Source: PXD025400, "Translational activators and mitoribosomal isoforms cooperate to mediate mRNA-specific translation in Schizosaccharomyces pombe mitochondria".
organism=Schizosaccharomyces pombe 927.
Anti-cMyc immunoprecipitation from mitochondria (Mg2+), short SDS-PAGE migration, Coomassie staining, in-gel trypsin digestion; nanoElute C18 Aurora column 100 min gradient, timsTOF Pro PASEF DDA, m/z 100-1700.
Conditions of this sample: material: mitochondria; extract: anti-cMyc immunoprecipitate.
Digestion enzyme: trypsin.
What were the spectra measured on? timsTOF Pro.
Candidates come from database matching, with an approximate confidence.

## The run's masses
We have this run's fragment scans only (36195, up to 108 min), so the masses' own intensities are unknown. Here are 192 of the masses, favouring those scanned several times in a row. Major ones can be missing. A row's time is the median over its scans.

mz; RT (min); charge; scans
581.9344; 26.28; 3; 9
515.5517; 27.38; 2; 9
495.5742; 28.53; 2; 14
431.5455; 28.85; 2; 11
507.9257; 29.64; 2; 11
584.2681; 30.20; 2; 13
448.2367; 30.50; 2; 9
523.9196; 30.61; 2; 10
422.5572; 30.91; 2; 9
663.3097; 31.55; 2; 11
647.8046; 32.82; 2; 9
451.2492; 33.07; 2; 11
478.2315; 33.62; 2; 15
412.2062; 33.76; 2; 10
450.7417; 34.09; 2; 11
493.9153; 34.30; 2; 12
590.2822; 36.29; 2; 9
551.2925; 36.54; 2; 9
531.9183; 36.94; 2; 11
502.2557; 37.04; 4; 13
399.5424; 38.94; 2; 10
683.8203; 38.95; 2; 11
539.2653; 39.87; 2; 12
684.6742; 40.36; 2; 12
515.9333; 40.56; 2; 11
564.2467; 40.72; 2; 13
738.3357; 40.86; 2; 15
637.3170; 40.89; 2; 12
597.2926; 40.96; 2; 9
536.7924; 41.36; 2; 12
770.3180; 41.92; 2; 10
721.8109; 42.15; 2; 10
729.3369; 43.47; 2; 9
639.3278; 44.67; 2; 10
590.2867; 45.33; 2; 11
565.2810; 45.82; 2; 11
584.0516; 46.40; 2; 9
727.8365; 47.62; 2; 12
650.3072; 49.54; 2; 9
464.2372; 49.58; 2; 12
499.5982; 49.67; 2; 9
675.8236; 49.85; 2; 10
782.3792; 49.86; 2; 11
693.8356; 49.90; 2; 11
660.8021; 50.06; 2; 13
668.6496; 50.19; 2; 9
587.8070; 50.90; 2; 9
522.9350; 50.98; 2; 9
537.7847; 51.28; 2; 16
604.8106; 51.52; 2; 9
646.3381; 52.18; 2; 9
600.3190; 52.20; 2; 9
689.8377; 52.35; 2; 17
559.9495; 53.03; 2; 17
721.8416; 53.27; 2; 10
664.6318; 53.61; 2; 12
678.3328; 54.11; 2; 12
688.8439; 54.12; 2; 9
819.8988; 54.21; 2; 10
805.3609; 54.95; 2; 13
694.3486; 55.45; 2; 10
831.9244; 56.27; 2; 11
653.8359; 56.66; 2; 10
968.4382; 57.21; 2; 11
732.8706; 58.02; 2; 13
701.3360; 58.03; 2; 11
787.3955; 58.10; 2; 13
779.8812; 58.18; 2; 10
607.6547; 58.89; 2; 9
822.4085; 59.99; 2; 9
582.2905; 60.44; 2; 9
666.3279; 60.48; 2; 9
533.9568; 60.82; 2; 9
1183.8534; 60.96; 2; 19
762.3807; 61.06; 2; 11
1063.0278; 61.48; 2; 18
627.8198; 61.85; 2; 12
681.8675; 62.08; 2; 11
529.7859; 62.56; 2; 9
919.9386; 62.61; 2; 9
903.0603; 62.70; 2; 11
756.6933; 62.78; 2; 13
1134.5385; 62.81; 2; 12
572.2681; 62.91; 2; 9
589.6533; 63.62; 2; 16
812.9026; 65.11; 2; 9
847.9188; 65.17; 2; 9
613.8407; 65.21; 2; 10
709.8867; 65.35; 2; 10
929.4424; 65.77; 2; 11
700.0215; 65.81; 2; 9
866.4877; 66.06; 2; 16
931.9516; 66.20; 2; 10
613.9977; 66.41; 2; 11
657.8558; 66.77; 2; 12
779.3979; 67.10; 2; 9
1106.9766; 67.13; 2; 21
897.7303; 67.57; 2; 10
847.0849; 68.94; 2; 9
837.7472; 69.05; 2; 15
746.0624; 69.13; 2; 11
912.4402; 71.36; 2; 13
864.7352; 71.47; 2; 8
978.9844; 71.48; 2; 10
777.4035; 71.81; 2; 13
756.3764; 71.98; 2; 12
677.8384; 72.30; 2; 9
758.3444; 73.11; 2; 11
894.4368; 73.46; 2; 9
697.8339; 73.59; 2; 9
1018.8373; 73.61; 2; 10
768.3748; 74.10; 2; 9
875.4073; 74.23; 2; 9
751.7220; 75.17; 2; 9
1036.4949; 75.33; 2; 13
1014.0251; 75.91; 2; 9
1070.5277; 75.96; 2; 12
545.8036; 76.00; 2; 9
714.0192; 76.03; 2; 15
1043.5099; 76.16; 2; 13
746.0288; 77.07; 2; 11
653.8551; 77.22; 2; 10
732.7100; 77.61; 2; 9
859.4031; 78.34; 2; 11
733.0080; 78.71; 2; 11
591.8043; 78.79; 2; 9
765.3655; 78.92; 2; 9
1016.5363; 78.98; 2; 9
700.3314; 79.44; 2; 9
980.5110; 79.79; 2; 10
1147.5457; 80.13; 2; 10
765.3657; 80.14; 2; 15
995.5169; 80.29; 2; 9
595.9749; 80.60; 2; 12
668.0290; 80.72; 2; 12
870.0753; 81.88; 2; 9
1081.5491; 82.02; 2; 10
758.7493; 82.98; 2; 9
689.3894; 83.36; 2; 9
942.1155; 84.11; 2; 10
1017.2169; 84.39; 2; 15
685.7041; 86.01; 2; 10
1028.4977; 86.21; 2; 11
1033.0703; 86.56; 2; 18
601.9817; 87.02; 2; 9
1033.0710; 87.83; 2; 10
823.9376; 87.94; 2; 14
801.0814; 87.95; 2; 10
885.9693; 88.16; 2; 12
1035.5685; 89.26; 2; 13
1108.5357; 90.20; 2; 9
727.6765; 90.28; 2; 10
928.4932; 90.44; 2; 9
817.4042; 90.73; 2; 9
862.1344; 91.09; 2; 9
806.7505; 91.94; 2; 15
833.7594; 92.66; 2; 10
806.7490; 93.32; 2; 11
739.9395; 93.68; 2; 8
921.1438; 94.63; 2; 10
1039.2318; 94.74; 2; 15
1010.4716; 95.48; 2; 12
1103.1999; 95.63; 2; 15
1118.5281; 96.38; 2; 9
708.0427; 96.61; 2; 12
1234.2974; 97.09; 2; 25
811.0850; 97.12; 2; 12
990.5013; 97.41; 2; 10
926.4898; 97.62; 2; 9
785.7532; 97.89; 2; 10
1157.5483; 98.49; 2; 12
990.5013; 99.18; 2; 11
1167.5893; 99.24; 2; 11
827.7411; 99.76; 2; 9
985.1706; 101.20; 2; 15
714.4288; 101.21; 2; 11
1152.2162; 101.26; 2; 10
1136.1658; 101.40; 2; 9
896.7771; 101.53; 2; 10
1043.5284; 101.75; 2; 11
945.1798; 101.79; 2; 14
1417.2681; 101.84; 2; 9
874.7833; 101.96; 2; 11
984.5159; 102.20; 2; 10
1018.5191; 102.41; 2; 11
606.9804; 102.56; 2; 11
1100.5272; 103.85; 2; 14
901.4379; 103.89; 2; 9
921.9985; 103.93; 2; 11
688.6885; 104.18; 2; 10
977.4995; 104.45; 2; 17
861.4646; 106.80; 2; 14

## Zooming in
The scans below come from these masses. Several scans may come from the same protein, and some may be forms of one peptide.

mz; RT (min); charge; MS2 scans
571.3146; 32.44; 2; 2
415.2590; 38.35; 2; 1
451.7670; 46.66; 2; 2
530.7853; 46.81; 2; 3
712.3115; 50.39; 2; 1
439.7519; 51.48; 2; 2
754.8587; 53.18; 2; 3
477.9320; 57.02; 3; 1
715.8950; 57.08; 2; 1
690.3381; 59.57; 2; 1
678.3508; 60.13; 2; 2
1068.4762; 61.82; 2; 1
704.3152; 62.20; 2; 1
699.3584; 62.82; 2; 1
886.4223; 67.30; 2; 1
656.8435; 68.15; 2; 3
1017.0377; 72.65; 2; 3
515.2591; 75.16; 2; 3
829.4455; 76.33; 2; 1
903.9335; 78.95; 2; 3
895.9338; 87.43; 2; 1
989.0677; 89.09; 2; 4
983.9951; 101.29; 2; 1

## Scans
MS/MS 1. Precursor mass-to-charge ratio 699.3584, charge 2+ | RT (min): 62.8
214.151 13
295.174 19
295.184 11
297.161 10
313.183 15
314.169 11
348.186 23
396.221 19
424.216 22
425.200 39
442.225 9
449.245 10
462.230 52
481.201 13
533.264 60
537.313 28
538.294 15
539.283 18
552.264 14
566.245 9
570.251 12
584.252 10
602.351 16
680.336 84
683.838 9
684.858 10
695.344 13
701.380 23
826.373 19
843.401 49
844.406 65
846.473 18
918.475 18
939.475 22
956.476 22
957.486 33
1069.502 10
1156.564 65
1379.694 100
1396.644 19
Suggested sequence: QLAEIYFANSNK
Reliability: 99%
Alternatives: -
Peaks accounted for:
y6: 680.34
y10: 1156.56
y5: 533.26
y4: 462.23
y7: 843.40
b4-NH3: 425.20
b5-H2O: 537.31
y3: 348.19
b4-H2O: 424.22
y8-NH3: 939.48
y8: 956.48
b3-H2O: 295.17
y7-NH3: 826.37
b8-H2O: 918.48
b5-NH3: 538.29
b3: 313.18
a2: 214.15
int(LAE): 314.17
b4: 442.23

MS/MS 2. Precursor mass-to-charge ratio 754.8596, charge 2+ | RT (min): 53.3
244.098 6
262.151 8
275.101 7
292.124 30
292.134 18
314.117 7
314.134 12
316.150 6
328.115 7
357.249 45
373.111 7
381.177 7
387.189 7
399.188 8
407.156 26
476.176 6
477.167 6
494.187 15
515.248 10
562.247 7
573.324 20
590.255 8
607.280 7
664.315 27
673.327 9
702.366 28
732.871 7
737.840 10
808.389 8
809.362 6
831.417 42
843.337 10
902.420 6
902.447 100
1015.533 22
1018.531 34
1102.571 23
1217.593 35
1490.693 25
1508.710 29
Suggested sequence: YQDSIAEESEPIK
Reliability: 99%
Alternatives: -
Peaks accounted for:
y8: 902.45
y3: 357.25
y7: 831.42
y11: 1217.59
prec: 1508.71
y6: 702.37
y12-H2O(2+): 664.32
b3: 407.16
y10: 1102.57
y9: 1015.53
y5: 573.32
b2: 292.13
b4: 494.19
int(SEP): 314.13
y12(2+): 673.33
b5: 607.28
b2-NH3: 275.10
int(DSIA): 387.19
int(DSI): 316.15
b4-H2O: 476.18
b4-NH3: 477.17

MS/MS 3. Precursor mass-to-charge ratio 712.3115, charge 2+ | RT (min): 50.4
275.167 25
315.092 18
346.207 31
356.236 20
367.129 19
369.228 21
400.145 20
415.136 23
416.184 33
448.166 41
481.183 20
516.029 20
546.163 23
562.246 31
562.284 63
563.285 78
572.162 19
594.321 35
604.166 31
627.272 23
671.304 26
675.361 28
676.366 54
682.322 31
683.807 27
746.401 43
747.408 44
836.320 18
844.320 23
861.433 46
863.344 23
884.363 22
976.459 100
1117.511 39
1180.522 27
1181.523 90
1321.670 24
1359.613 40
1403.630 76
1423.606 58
Suggested sequence: GWGM[Oxidation]DDAIDTAQK
Reliability: 99%
Alternatives: -
Peaks accounted for:
y9: 976.46
y5: 562.28
y8: 861.43
y7: 746.40
b4: 448.17
y3: 346.21
y10(2+): 562.25
y6: 675.36
y11: 1180.52
y12(2+): 683.81
y2: 275.17
b8-H2O: 844.32

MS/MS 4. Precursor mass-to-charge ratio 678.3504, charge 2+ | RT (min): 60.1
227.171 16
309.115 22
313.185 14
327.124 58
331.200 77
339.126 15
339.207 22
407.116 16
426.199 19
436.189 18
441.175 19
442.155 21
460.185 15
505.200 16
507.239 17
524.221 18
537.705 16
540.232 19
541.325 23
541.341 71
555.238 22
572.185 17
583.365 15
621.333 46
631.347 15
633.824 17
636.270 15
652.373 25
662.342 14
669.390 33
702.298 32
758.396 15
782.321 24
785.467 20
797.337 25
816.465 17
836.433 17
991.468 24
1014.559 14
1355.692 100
Suggested sequence: NPNDVFQPLPSK
Reliability: 99%
Alternatives: -
Peaks accounted for:
y3: 331.20
y5: 541.34
y11(2+): 621.33
y6: 669.39
y6-NH3: 652.37
int(QPL): 339.21
int(PNDV): 426.20
b4: 441.18
y7: 816.47
y3-H2O: 313.19

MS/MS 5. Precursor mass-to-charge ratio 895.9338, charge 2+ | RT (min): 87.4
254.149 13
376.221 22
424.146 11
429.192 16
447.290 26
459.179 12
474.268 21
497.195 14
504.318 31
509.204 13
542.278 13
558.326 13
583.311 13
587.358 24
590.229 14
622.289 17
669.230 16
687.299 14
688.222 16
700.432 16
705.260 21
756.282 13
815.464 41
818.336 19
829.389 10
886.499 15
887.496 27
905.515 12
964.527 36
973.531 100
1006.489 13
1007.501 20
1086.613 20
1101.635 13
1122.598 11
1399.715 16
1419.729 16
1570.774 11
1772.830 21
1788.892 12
Suggested sequence: GAENSMDISADLIELGR
Reliability: 99%
Alternatives: -
Peaks accounted for:
y9: 973.53
y7: 815.46
y5: 587.36
y4: 474.27
b7: 705.26
y10: 1086.61
b8: 818.34
b7-NH3: 688.22
y6: 700.43
y13: 1419.73
y8: 886.50
b6: 590.23
b5: 459.18
Apparently also in the isolation window: YLVVTNPVNSTVPIFK (2+, m/z 896.01): b3 376.22, y4 504.32, y8 905.52, y10 1101.64

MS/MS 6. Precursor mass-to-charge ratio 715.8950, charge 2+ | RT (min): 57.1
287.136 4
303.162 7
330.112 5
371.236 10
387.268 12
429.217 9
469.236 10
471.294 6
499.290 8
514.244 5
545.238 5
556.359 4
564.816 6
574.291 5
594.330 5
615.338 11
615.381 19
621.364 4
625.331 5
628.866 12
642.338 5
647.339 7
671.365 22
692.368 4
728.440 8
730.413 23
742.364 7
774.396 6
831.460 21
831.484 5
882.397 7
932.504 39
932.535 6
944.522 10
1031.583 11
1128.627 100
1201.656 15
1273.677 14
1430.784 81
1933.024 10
Suggested sequence: SSKPVTTDLDVLR
Reliability: 99%
Alternatives: -
Peaks accounted for:
y10: 1128.63
prec: 1430.78
y8: 932.50
y6: 730.41
y7: 831.46
y5: 615.38
y3: 387.27
y11(2+): 628.87
y9: 1031.58
b5: 499.29
b3: 303.16
a5: 471.29
y10(2+): 564.82
b10-NH3(2+): 514.24

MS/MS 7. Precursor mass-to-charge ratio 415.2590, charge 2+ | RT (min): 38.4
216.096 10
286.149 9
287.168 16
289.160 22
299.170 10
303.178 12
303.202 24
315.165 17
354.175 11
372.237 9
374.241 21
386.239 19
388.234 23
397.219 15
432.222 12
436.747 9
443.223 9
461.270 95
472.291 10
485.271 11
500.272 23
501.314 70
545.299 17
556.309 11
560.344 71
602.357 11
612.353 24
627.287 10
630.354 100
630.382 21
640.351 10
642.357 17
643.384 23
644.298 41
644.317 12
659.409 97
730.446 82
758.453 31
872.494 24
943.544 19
Suggested sequence: VAVVSAGVK
Reliability: 99%
Alternatives: -
Peaks accounted for:
y7: 659.41
y5: 461.27
y8: 730.45
y6: 560.34
y3: 303.20
y4: 374.24
int(VSAG): 315.17
int(SAG): 216.10
Apparently also in the isolation window: SVLANKEIVNR (3+, m/z 414.91): y2 289.16, b5 485.27, y4 501.31, y5 630.35, y6 758.45, y7 872.49

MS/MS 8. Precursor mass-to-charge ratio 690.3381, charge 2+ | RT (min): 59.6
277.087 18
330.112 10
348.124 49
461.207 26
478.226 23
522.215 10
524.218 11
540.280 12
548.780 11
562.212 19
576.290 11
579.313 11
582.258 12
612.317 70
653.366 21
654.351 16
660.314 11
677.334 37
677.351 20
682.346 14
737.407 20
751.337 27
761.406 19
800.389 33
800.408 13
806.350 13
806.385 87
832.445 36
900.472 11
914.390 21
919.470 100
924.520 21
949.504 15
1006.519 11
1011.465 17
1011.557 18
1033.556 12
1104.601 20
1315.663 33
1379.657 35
Suggested sequence: M[Oxidation]EALIETC[Carbamidomethyl]LQR
Reliability: 99%
Alternatives: -
Peaks accounted for:
y7: 919.47
y6: 806.39
b3: 348.12
y5: 677.33
b4: 461.21
b2: 277.09
y4: 576.29
y5-NH3: 660.31
b3-H2O: 330.11

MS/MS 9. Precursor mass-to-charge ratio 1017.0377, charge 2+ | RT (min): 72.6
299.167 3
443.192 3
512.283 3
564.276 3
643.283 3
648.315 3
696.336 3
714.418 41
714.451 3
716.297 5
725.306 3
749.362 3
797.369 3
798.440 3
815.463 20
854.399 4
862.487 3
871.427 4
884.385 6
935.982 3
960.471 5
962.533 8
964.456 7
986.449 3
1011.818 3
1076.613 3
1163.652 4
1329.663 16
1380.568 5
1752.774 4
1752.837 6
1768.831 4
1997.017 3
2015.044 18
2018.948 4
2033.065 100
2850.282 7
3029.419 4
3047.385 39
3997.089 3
Suggested sequence: LQGVNSNSASLFTPGNVTVK
Reliability: 90%
Alternatives: -
Peaks accounted for:
prec: 2033.07
y7: 714.42
y8: 815.46
y9: 962.53
b9: 871.43
b9-NH3: 854.40
b5: 512.28
b7-NH3: 696.34
y8-NH3: 798.44

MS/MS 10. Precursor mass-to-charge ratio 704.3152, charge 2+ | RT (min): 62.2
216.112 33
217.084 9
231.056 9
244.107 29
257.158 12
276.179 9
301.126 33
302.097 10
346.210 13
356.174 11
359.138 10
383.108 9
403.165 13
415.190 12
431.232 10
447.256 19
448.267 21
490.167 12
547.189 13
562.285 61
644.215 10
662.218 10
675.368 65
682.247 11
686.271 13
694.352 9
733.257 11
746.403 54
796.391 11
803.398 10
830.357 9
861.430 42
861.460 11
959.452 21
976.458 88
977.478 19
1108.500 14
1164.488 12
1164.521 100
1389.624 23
Compared with scan 3, this peptide measures about 15.99 Da lighter. The peaks in common include that scan's y3, y5, y6, y7, y8 and y9. Shifted by that mass: scan 3's y11 to 1164.52.
Suggested sequence: GWGMDDAIDTAQK
Reliability: 99%
Alternatives: -
Peaks accounted for:
y11: 1164.52
y9: 976.46
y6: 675.37
y5: 562.29
y7: 746.40
y8: 861.43
a2: 216.11
b3: 301.13
b2: 244.11
y4: 447.26
b5: 547.19
y3: 346.21
b7: 733.26
b6: 662.22
int(DDA): 302.10
b6-H2O: 644.22

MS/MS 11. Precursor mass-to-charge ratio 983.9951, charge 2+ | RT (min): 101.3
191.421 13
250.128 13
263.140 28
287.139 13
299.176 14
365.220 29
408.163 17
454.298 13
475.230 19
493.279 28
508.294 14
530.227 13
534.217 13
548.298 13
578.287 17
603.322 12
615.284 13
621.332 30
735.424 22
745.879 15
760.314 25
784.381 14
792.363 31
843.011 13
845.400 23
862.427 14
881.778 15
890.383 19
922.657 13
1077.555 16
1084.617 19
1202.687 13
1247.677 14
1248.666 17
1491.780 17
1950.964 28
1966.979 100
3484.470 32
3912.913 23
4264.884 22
Suggested sequence: YVVDENGLDDLIQQAFK
Reliability: 90%
Alternatives: -
Peaks accounted for:
prec: 1966.98
y5: 621.33
y3: 365.22
b2: 263.14
y4: 493.28
b7-NH3: 760.31
int(QQAF): 475.23
y9: 1077.56
y13(2+): 745.88
y11: 1247.68

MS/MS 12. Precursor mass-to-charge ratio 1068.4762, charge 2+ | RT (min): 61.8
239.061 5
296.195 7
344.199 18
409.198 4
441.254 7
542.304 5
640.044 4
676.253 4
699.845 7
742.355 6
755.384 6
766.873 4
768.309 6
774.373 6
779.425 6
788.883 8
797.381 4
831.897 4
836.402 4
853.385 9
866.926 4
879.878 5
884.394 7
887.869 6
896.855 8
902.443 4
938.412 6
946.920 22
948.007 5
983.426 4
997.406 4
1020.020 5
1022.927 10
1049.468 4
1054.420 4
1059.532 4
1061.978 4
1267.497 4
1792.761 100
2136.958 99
Suggested sequence: MIVPTSTC[Carbamidomethyl]TSSSSGSLDDYK
Reliability: 90%
Alternatives: -
Peaks accounted for:
y17: 1792.76
b3: 344.20
b4: 441.25
y8: 884.39
y17-H2O(2+): 887.87
b5: 542.30
y7: 797.38

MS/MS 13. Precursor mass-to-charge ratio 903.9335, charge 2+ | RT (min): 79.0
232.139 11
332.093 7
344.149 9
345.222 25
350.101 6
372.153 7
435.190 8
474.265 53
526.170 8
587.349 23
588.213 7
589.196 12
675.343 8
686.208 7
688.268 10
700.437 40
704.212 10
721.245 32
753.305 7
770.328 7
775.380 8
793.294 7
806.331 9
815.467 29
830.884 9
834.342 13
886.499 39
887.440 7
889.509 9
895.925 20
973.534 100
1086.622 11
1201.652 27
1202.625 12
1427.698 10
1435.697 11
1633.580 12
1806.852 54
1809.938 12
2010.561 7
Relative to scan 5, this peptide measures about 16.00 Da heavier. Shared peaks include scan 5's y4, y5, y6, y7, y8, y9 and y10. Shifted by that mass: that scan's b7 to 721.25, b8 to 834.34, y13 to 1435.70.
Suggested sequence: GAENSM[Oxidation]DISADLIELGR
Reliability: 99%
Alternatives: -
Peaks accounted for:
y9: 973.53
prec: 1806.85
y4: 474.27
y6: 700.44
y8: 886.50
b7: 721.25
y7: 815.47
y11: 1201.65
y3: 345.22
y5: 587.35
b8: 834.34
b6-NH3: 589.20
y10: 1086.62
y13: 1435.70
y2: 232.14
b7-NH3: 704.21
y15-H2O(2+): 830.88
a8: 806.33
y14(2+): 775.38
int(SM[Oxidation]D-H2O): 332.09
b8-CH4SO: 770.33
b4: 372.15
b6-H2O: 588.21
int(SM[Oxidation]D): 350.10

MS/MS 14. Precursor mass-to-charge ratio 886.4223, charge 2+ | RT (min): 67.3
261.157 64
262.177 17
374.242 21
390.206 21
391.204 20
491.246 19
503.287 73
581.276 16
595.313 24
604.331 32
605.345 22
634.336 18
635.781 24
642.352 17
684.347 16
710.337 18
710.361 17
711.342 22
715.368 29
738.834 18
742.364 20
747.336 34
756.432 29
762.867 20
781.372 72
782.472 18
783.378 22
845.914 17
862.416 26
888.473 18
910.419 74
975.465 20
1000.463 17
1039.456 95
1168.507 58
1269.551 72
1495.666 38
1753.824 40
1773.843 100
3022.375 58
Suggested sequence: LFIETEEEADM[Oxidation]TSIK
Reliability: 99%
Alternatives: -
Peaks accounted for:
y9: 1039.46
y8: 910.42
b4: 503.29
y11: 1269.55
y7: 781.37
b2: 261.16
y10: 1168.51
y13-H2O(2+): 747.34
b5: 604.33
b6-H2O: 715.37
b7: 862.42
y5: 595.31
b3: 374.24
y9-CH4SO: 975.47
int(FIET): 491.25
y6: 710.34

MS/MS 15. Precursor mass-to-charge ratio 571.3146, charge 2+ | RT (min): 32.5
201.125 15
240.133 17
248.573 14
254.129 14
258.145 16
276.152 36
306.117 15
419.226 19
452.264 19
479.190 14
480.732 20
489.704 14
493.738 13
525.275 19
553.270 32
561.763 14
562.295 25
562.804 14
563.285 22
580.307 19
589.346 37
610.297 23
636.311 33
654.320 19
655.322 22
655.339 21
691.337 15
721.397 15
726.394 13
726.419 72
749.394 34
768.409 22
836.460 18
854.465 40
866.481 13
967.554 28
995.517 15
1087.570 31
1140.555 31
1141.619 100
Suggested sequence: SSLQHTIVEK
Reliability: 99%
Alternatives: -
Peaks accounted for:
prec: 1141.62
y6: 726.42
y7: 854.47
y5: 589.35
y2: 276.15
b7-H2O: 749.39
b6-H2O: 636.31
b5: 553.27
y8: 967.55
y7-NH3(2+): 419.23
a5: 525.28
b6: 654.32
y7-H2O: 836.46
y2-H2O: 258.15
b9: 995.52
prec-NH3(2+): 562.80
b8: 866.48

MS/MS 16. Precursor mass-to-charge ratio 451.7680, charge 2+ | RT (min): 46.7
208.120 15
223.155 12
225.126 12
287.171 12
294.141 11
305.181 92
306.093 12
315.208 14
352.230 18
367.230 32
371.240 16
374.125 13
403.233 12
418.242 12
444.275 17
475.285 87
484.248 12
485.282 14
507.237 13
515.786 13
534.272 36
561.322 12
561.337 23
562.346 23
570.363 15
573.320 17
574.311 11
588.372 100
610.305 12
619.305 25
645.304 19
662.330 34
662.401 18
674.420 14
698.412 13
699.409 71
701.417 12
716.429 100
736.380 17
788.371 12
Suggested sequence: SVQLGITGK
Reliability: 99%
Alternatives: -
Peaks accounted for:
y6: 588.37
y7: 716.43
y3: 305.18
y5: 475.29
b7: 699.41
y6-H2O: 570.36
y7-H2O: 698.41
a3: 287.17

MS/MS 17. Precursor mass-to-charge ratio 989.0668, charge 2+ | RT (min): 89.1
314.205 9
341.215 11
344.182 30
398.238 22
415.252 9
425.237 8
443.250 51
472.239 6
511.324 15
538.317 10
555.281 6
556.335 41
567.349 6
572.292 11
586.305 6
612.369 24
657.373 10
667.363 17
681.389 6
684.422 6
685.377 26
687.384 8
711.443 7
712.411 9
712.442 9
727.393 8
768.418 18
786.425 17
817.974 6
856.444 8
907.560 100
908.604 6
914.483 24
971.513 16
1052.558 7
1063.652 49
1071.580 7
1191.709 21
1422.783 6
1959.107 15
Suggested sequence: TLEVLETQGVPVVTLGPPK
Reliability: 99%
Alternatives: -
Peaks accounted for:
y9: 907.56
b4: 443.25
y11: 1063.65
b5: 556.34
b3: 344.18
b6: 685.38
b8: 914.48
y6: 612.37
y4: 398.24
y12: 1191.71
b7-H2O: 768.42
b7: 786.43
b6-H2O: 667.36
b9: 971.51
y5: 511.32
y3: 341.22
a4: 415.25
int(VTL): 314.21
b4-H2O: 425.24
b10-H2O: 1052.56
y7: 711.44
int(PVVTLG): 567.35
int(LETQ): 472.24

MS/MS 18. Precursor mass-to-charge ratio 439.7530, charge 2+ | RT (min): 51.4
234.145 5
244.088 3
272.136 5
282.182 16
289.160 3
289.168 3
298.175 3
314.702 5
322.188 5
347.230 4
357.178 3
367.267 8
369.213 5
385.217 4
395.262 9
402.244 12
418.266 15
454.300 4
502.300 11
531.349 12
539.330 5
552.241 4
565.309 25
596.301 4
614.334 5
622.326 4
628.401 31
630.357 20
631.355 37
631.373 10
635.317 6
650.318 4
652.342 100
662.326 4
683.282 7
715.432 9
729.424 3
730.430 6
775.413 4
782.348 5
Suggested sequence: YSPLALSK
Reliability: 99%
Alternatives: -
Peaks accounted for:
y6: 628.40
y4: 418.27
y5: 531.35
y7: 715.43
y2: 234.15
y6(2+): 314.70
y3: 347.23

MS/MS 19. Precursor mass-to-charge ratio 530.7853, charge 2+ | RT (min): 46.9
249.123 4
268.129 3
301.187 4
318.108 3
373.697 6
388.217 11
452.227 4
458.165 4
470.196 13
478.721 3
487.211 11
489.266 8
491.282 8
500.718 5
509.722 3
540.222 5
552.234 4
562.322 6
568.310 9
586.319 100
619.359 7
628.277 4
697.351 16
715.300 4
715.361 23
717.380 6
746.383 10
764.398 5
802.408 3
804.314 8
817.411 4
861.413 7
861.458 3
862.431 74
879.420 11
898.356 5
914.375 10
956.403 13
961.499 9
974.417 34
Suggested sequence: VVFEPTSGPK
Reliability: 99%
Alternatives: -
Peaks accounted for:
y6: 586.32
y8: 862.43
y7: 715.36
y7-H2O: 697.35
y4: 388.22
y6-H2O: 568.31
y9: 961.50
y5: 489.27
y3: 301.19
b8: 817.41

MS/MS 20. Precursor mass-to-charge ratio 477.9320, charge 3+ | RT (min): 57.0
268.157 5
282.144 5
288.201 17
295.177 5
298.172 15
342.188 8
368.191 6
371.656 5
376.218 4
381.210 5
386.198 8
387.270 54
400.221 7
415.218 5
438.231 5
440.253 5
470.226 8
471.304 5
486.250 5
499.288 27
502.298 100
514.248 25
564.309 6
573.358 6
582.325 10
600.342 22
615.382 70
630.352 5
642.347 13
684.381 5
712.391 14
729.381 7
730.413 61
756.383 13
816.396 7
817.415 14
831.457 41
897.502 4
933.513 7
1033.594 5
Suggested sequence: SSKPVTTDLDVLR at M+1
Reliability: 99%
Alternatives: -
Peaks accounted for:
y4: 502.30
y5: 615.38
y6: 730.41
y3: 387.27
y7: 831.46
b5: 499.29
b10-NH3(2+): 514.25
b6: 600.34
y2: 288.20
y6-H2O: 712.39
b6-H2O: 582.33
b7-H2O(2+): 342.19
b4: 400.22
b8: 816.40

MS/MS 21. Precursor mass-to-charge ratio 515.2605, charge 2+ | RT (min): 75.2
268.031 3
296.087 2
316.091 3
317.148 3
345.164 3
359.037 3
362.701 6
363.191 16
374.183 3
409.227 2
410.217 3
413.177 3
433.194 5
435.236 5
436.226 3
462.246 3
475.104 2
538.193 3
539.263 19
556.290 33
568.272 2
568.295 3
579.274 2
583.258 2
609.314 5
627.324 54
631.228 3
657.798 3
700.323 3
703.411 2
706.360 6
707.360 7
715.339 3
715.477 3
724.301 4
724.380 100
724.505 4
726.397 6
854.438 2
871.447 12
Suggested sequence: SAFPAFFSR
Reliability: 99%
Alternatives: -
Peaks accounted for:
y6: 724.38
y5: 627.32
y4: 556.29
y4-NH3: 539.26
y7: 871.45
y6-NH3: 707.36
y6-H2O: 706.36
y5-H2O: 609.31
y7(2+): 436.23
y3: 409.23

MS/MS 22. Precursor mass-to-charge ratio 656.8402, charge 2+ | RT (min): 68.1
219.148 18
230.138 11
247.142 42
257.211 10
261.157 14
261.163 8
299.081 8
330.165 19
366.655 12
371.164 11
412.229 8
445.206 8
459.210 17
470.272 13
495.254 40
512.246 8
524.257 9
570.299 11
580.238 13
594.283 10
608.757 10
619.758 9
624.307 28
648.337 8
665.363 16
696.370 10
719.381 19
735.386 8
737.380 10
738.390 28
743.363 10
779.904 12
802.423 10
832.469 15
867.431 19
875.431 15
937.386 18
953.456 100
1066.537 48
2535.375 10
Suggested sequence: VFLSEIEYANK
Reliability: 99%
Alternatives: -
Peaks accounted for:
y8: 953.46
y9: 1066.54
b2: 247.14
y4: 495.25
int(LSE): 330.17
a2: 219.15
int(SEIE): 459.21
y2: 261.16
y6: 737.38

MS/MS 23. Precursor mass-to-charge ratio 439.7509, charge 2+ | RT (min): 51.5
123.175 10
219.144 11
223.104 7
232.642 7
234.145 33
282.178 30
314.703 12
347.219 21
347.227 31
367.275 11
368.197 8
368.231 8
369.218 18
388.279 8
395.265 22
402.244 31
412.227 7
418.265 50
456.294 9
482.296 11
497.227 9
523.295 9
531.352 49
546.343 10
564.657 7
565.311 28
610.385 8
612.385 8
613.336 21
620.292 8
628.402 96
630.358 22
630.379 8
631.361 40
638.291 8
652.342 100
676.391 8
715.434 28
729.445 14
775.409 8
The same precursor as scan 18 and at about the same time. Recurring here: that scan's y2, y3, y4, y5, y6, y6(2+) and y7.
Suggested sequence: YSPLALSK
Reliability: 99%
Alternatives: -
Peaks accounted for:
y6: 628.40
y4: 418.27
y5: 531.35
y2: 234.15
y3: 347.23
int(PLA): 282.18
y7: 715.43
int(PLAL): 395.27
y6(2+): 314.70
int(PLALS): 482.30
y6-H2O: 610.39

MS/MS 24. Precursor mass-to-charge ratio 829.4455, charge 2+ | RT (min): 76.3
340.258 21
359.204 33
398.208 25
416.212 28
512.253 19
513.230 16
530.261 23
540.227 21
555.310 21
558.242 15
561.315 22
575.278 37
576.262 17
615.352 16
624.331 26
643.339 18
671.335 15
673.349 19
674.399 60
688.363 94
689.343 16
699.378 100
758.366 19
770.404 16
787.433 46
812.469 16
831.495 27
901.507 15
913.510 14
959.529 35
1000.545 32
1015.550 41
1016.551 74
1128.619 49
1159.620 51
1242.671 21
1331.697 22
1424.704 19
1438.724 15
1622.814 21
Suggested sequence: SLNTNIDLVLNNAEK
Reliability: 99%
Alternatives: -
Peaks accounted for:
y6: 688.36
y10: 1128.62
y7: 787.43
y9: 1015.55
y5: 575.28
b4: 416.21
b4-H2O: 398.21
b5: 530.26
y11: 1242.67
b5-H2O: 512.25
b7: 758.37
b6: 643.34
y7-NH3: 770.40
b5-NH3: 513.23
y5-NH3: 558.24
y6-NH3: 671.34

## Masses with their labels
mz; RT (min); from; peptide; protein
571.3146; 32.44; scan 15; SSLQHTIVEK; SPBC1861.05
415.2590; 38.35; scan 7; VAVVSAGVK; SPBC1861.05
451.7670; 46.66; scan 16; SVQLGITGK; SPBC1861.05
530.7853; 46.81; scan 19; VVFEPTSGPK; SPBC1861.05
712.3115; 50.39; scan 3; GWGM[Oxidation]DDAIDTAQK; SPBC1861.05
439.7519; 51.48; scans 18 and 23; YSPLALSK; SPBC1861.05
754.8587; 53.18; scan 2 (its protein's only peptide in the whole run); YQDSIAEESEPIK; SPAC12G12.12 (rests on one peptide)
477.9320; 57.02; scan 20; SSKPVTTDLDVLR at M+1; SPAC22F3.15
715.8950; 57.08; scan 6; SSKPVTTDLDVLR; SPAC22F3.15
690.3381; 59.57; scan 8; M[Oxidation]EALIETC[Carbamidomethyl]LQR; SPBC1861.05
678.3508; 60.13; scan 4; NPNDVFQPLPSK; SPBC19F8.05
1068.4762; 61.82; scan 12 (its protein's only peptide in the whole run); MIVPTSTC[Carbamidomethyl]TSSSSGSLDDYK; iba57 (rests on one peptide)
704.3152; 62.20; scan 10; GWGMDDAIDTAQK; SPBC1861.05
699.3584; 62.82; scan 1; QLAEIYFANSNK; SPBC19F8.05
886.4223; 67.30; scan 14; LFIETEEEADM[Oxidation]TSIK; SPBC19F8.05
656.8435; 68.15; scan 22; VFLSEIEYANK; SPAC22F3.15
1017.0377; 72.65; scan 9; LQGVNSNSASLFTPGNVTVK; SPBC1861.05
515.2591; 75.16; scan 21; SAFPAFFSR; SPBC1861.05
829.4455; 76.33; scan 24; SLNTNIDLVLNNAEK; SPBC1861.05
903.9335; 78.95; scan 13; GAENSM[Oxidation]DISADLIELGR; SPBC1861.05
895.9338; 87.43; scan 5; GAENSMDISADLIELGR; SPBC1861.05
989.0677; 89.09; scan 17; TLEVLETQGVPVVTLGPPK; SPBC1861.05
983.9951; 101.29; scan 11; YVVDENGLDDLIQQAFK; SPBC19F8.05

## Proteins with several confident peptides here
- Scans 1, 4, 11 and 14: 4 peptides of Small ribosomal subunit protein mS26 (SPBC19F8.05, O60169). These scans cover residues 131-171 and 179-193 of its 218 residues.
- Scans 3, 5, 7, 8, 9, 10, 13, 15, 16, 17, 18, 19, 21, 23 and 24: 12 peptides of Pseudouridine-metabolizing bifunctional protein C1861.05 (SPBC1861.05, Q9USY1). These scans cover residues 38-45, 169-185, 188-196, 204-231, 280-299, 317-331, 469-478, 548-557, 663-682 and 714-726 of its 747 residues.
- Scans 6, 20 and 22: 2 peptides of Uncharacterized protein C22F3.15 (SPAC22F3.15, C6Y4B8). These scans cover residues 54-77 of its 123 residues.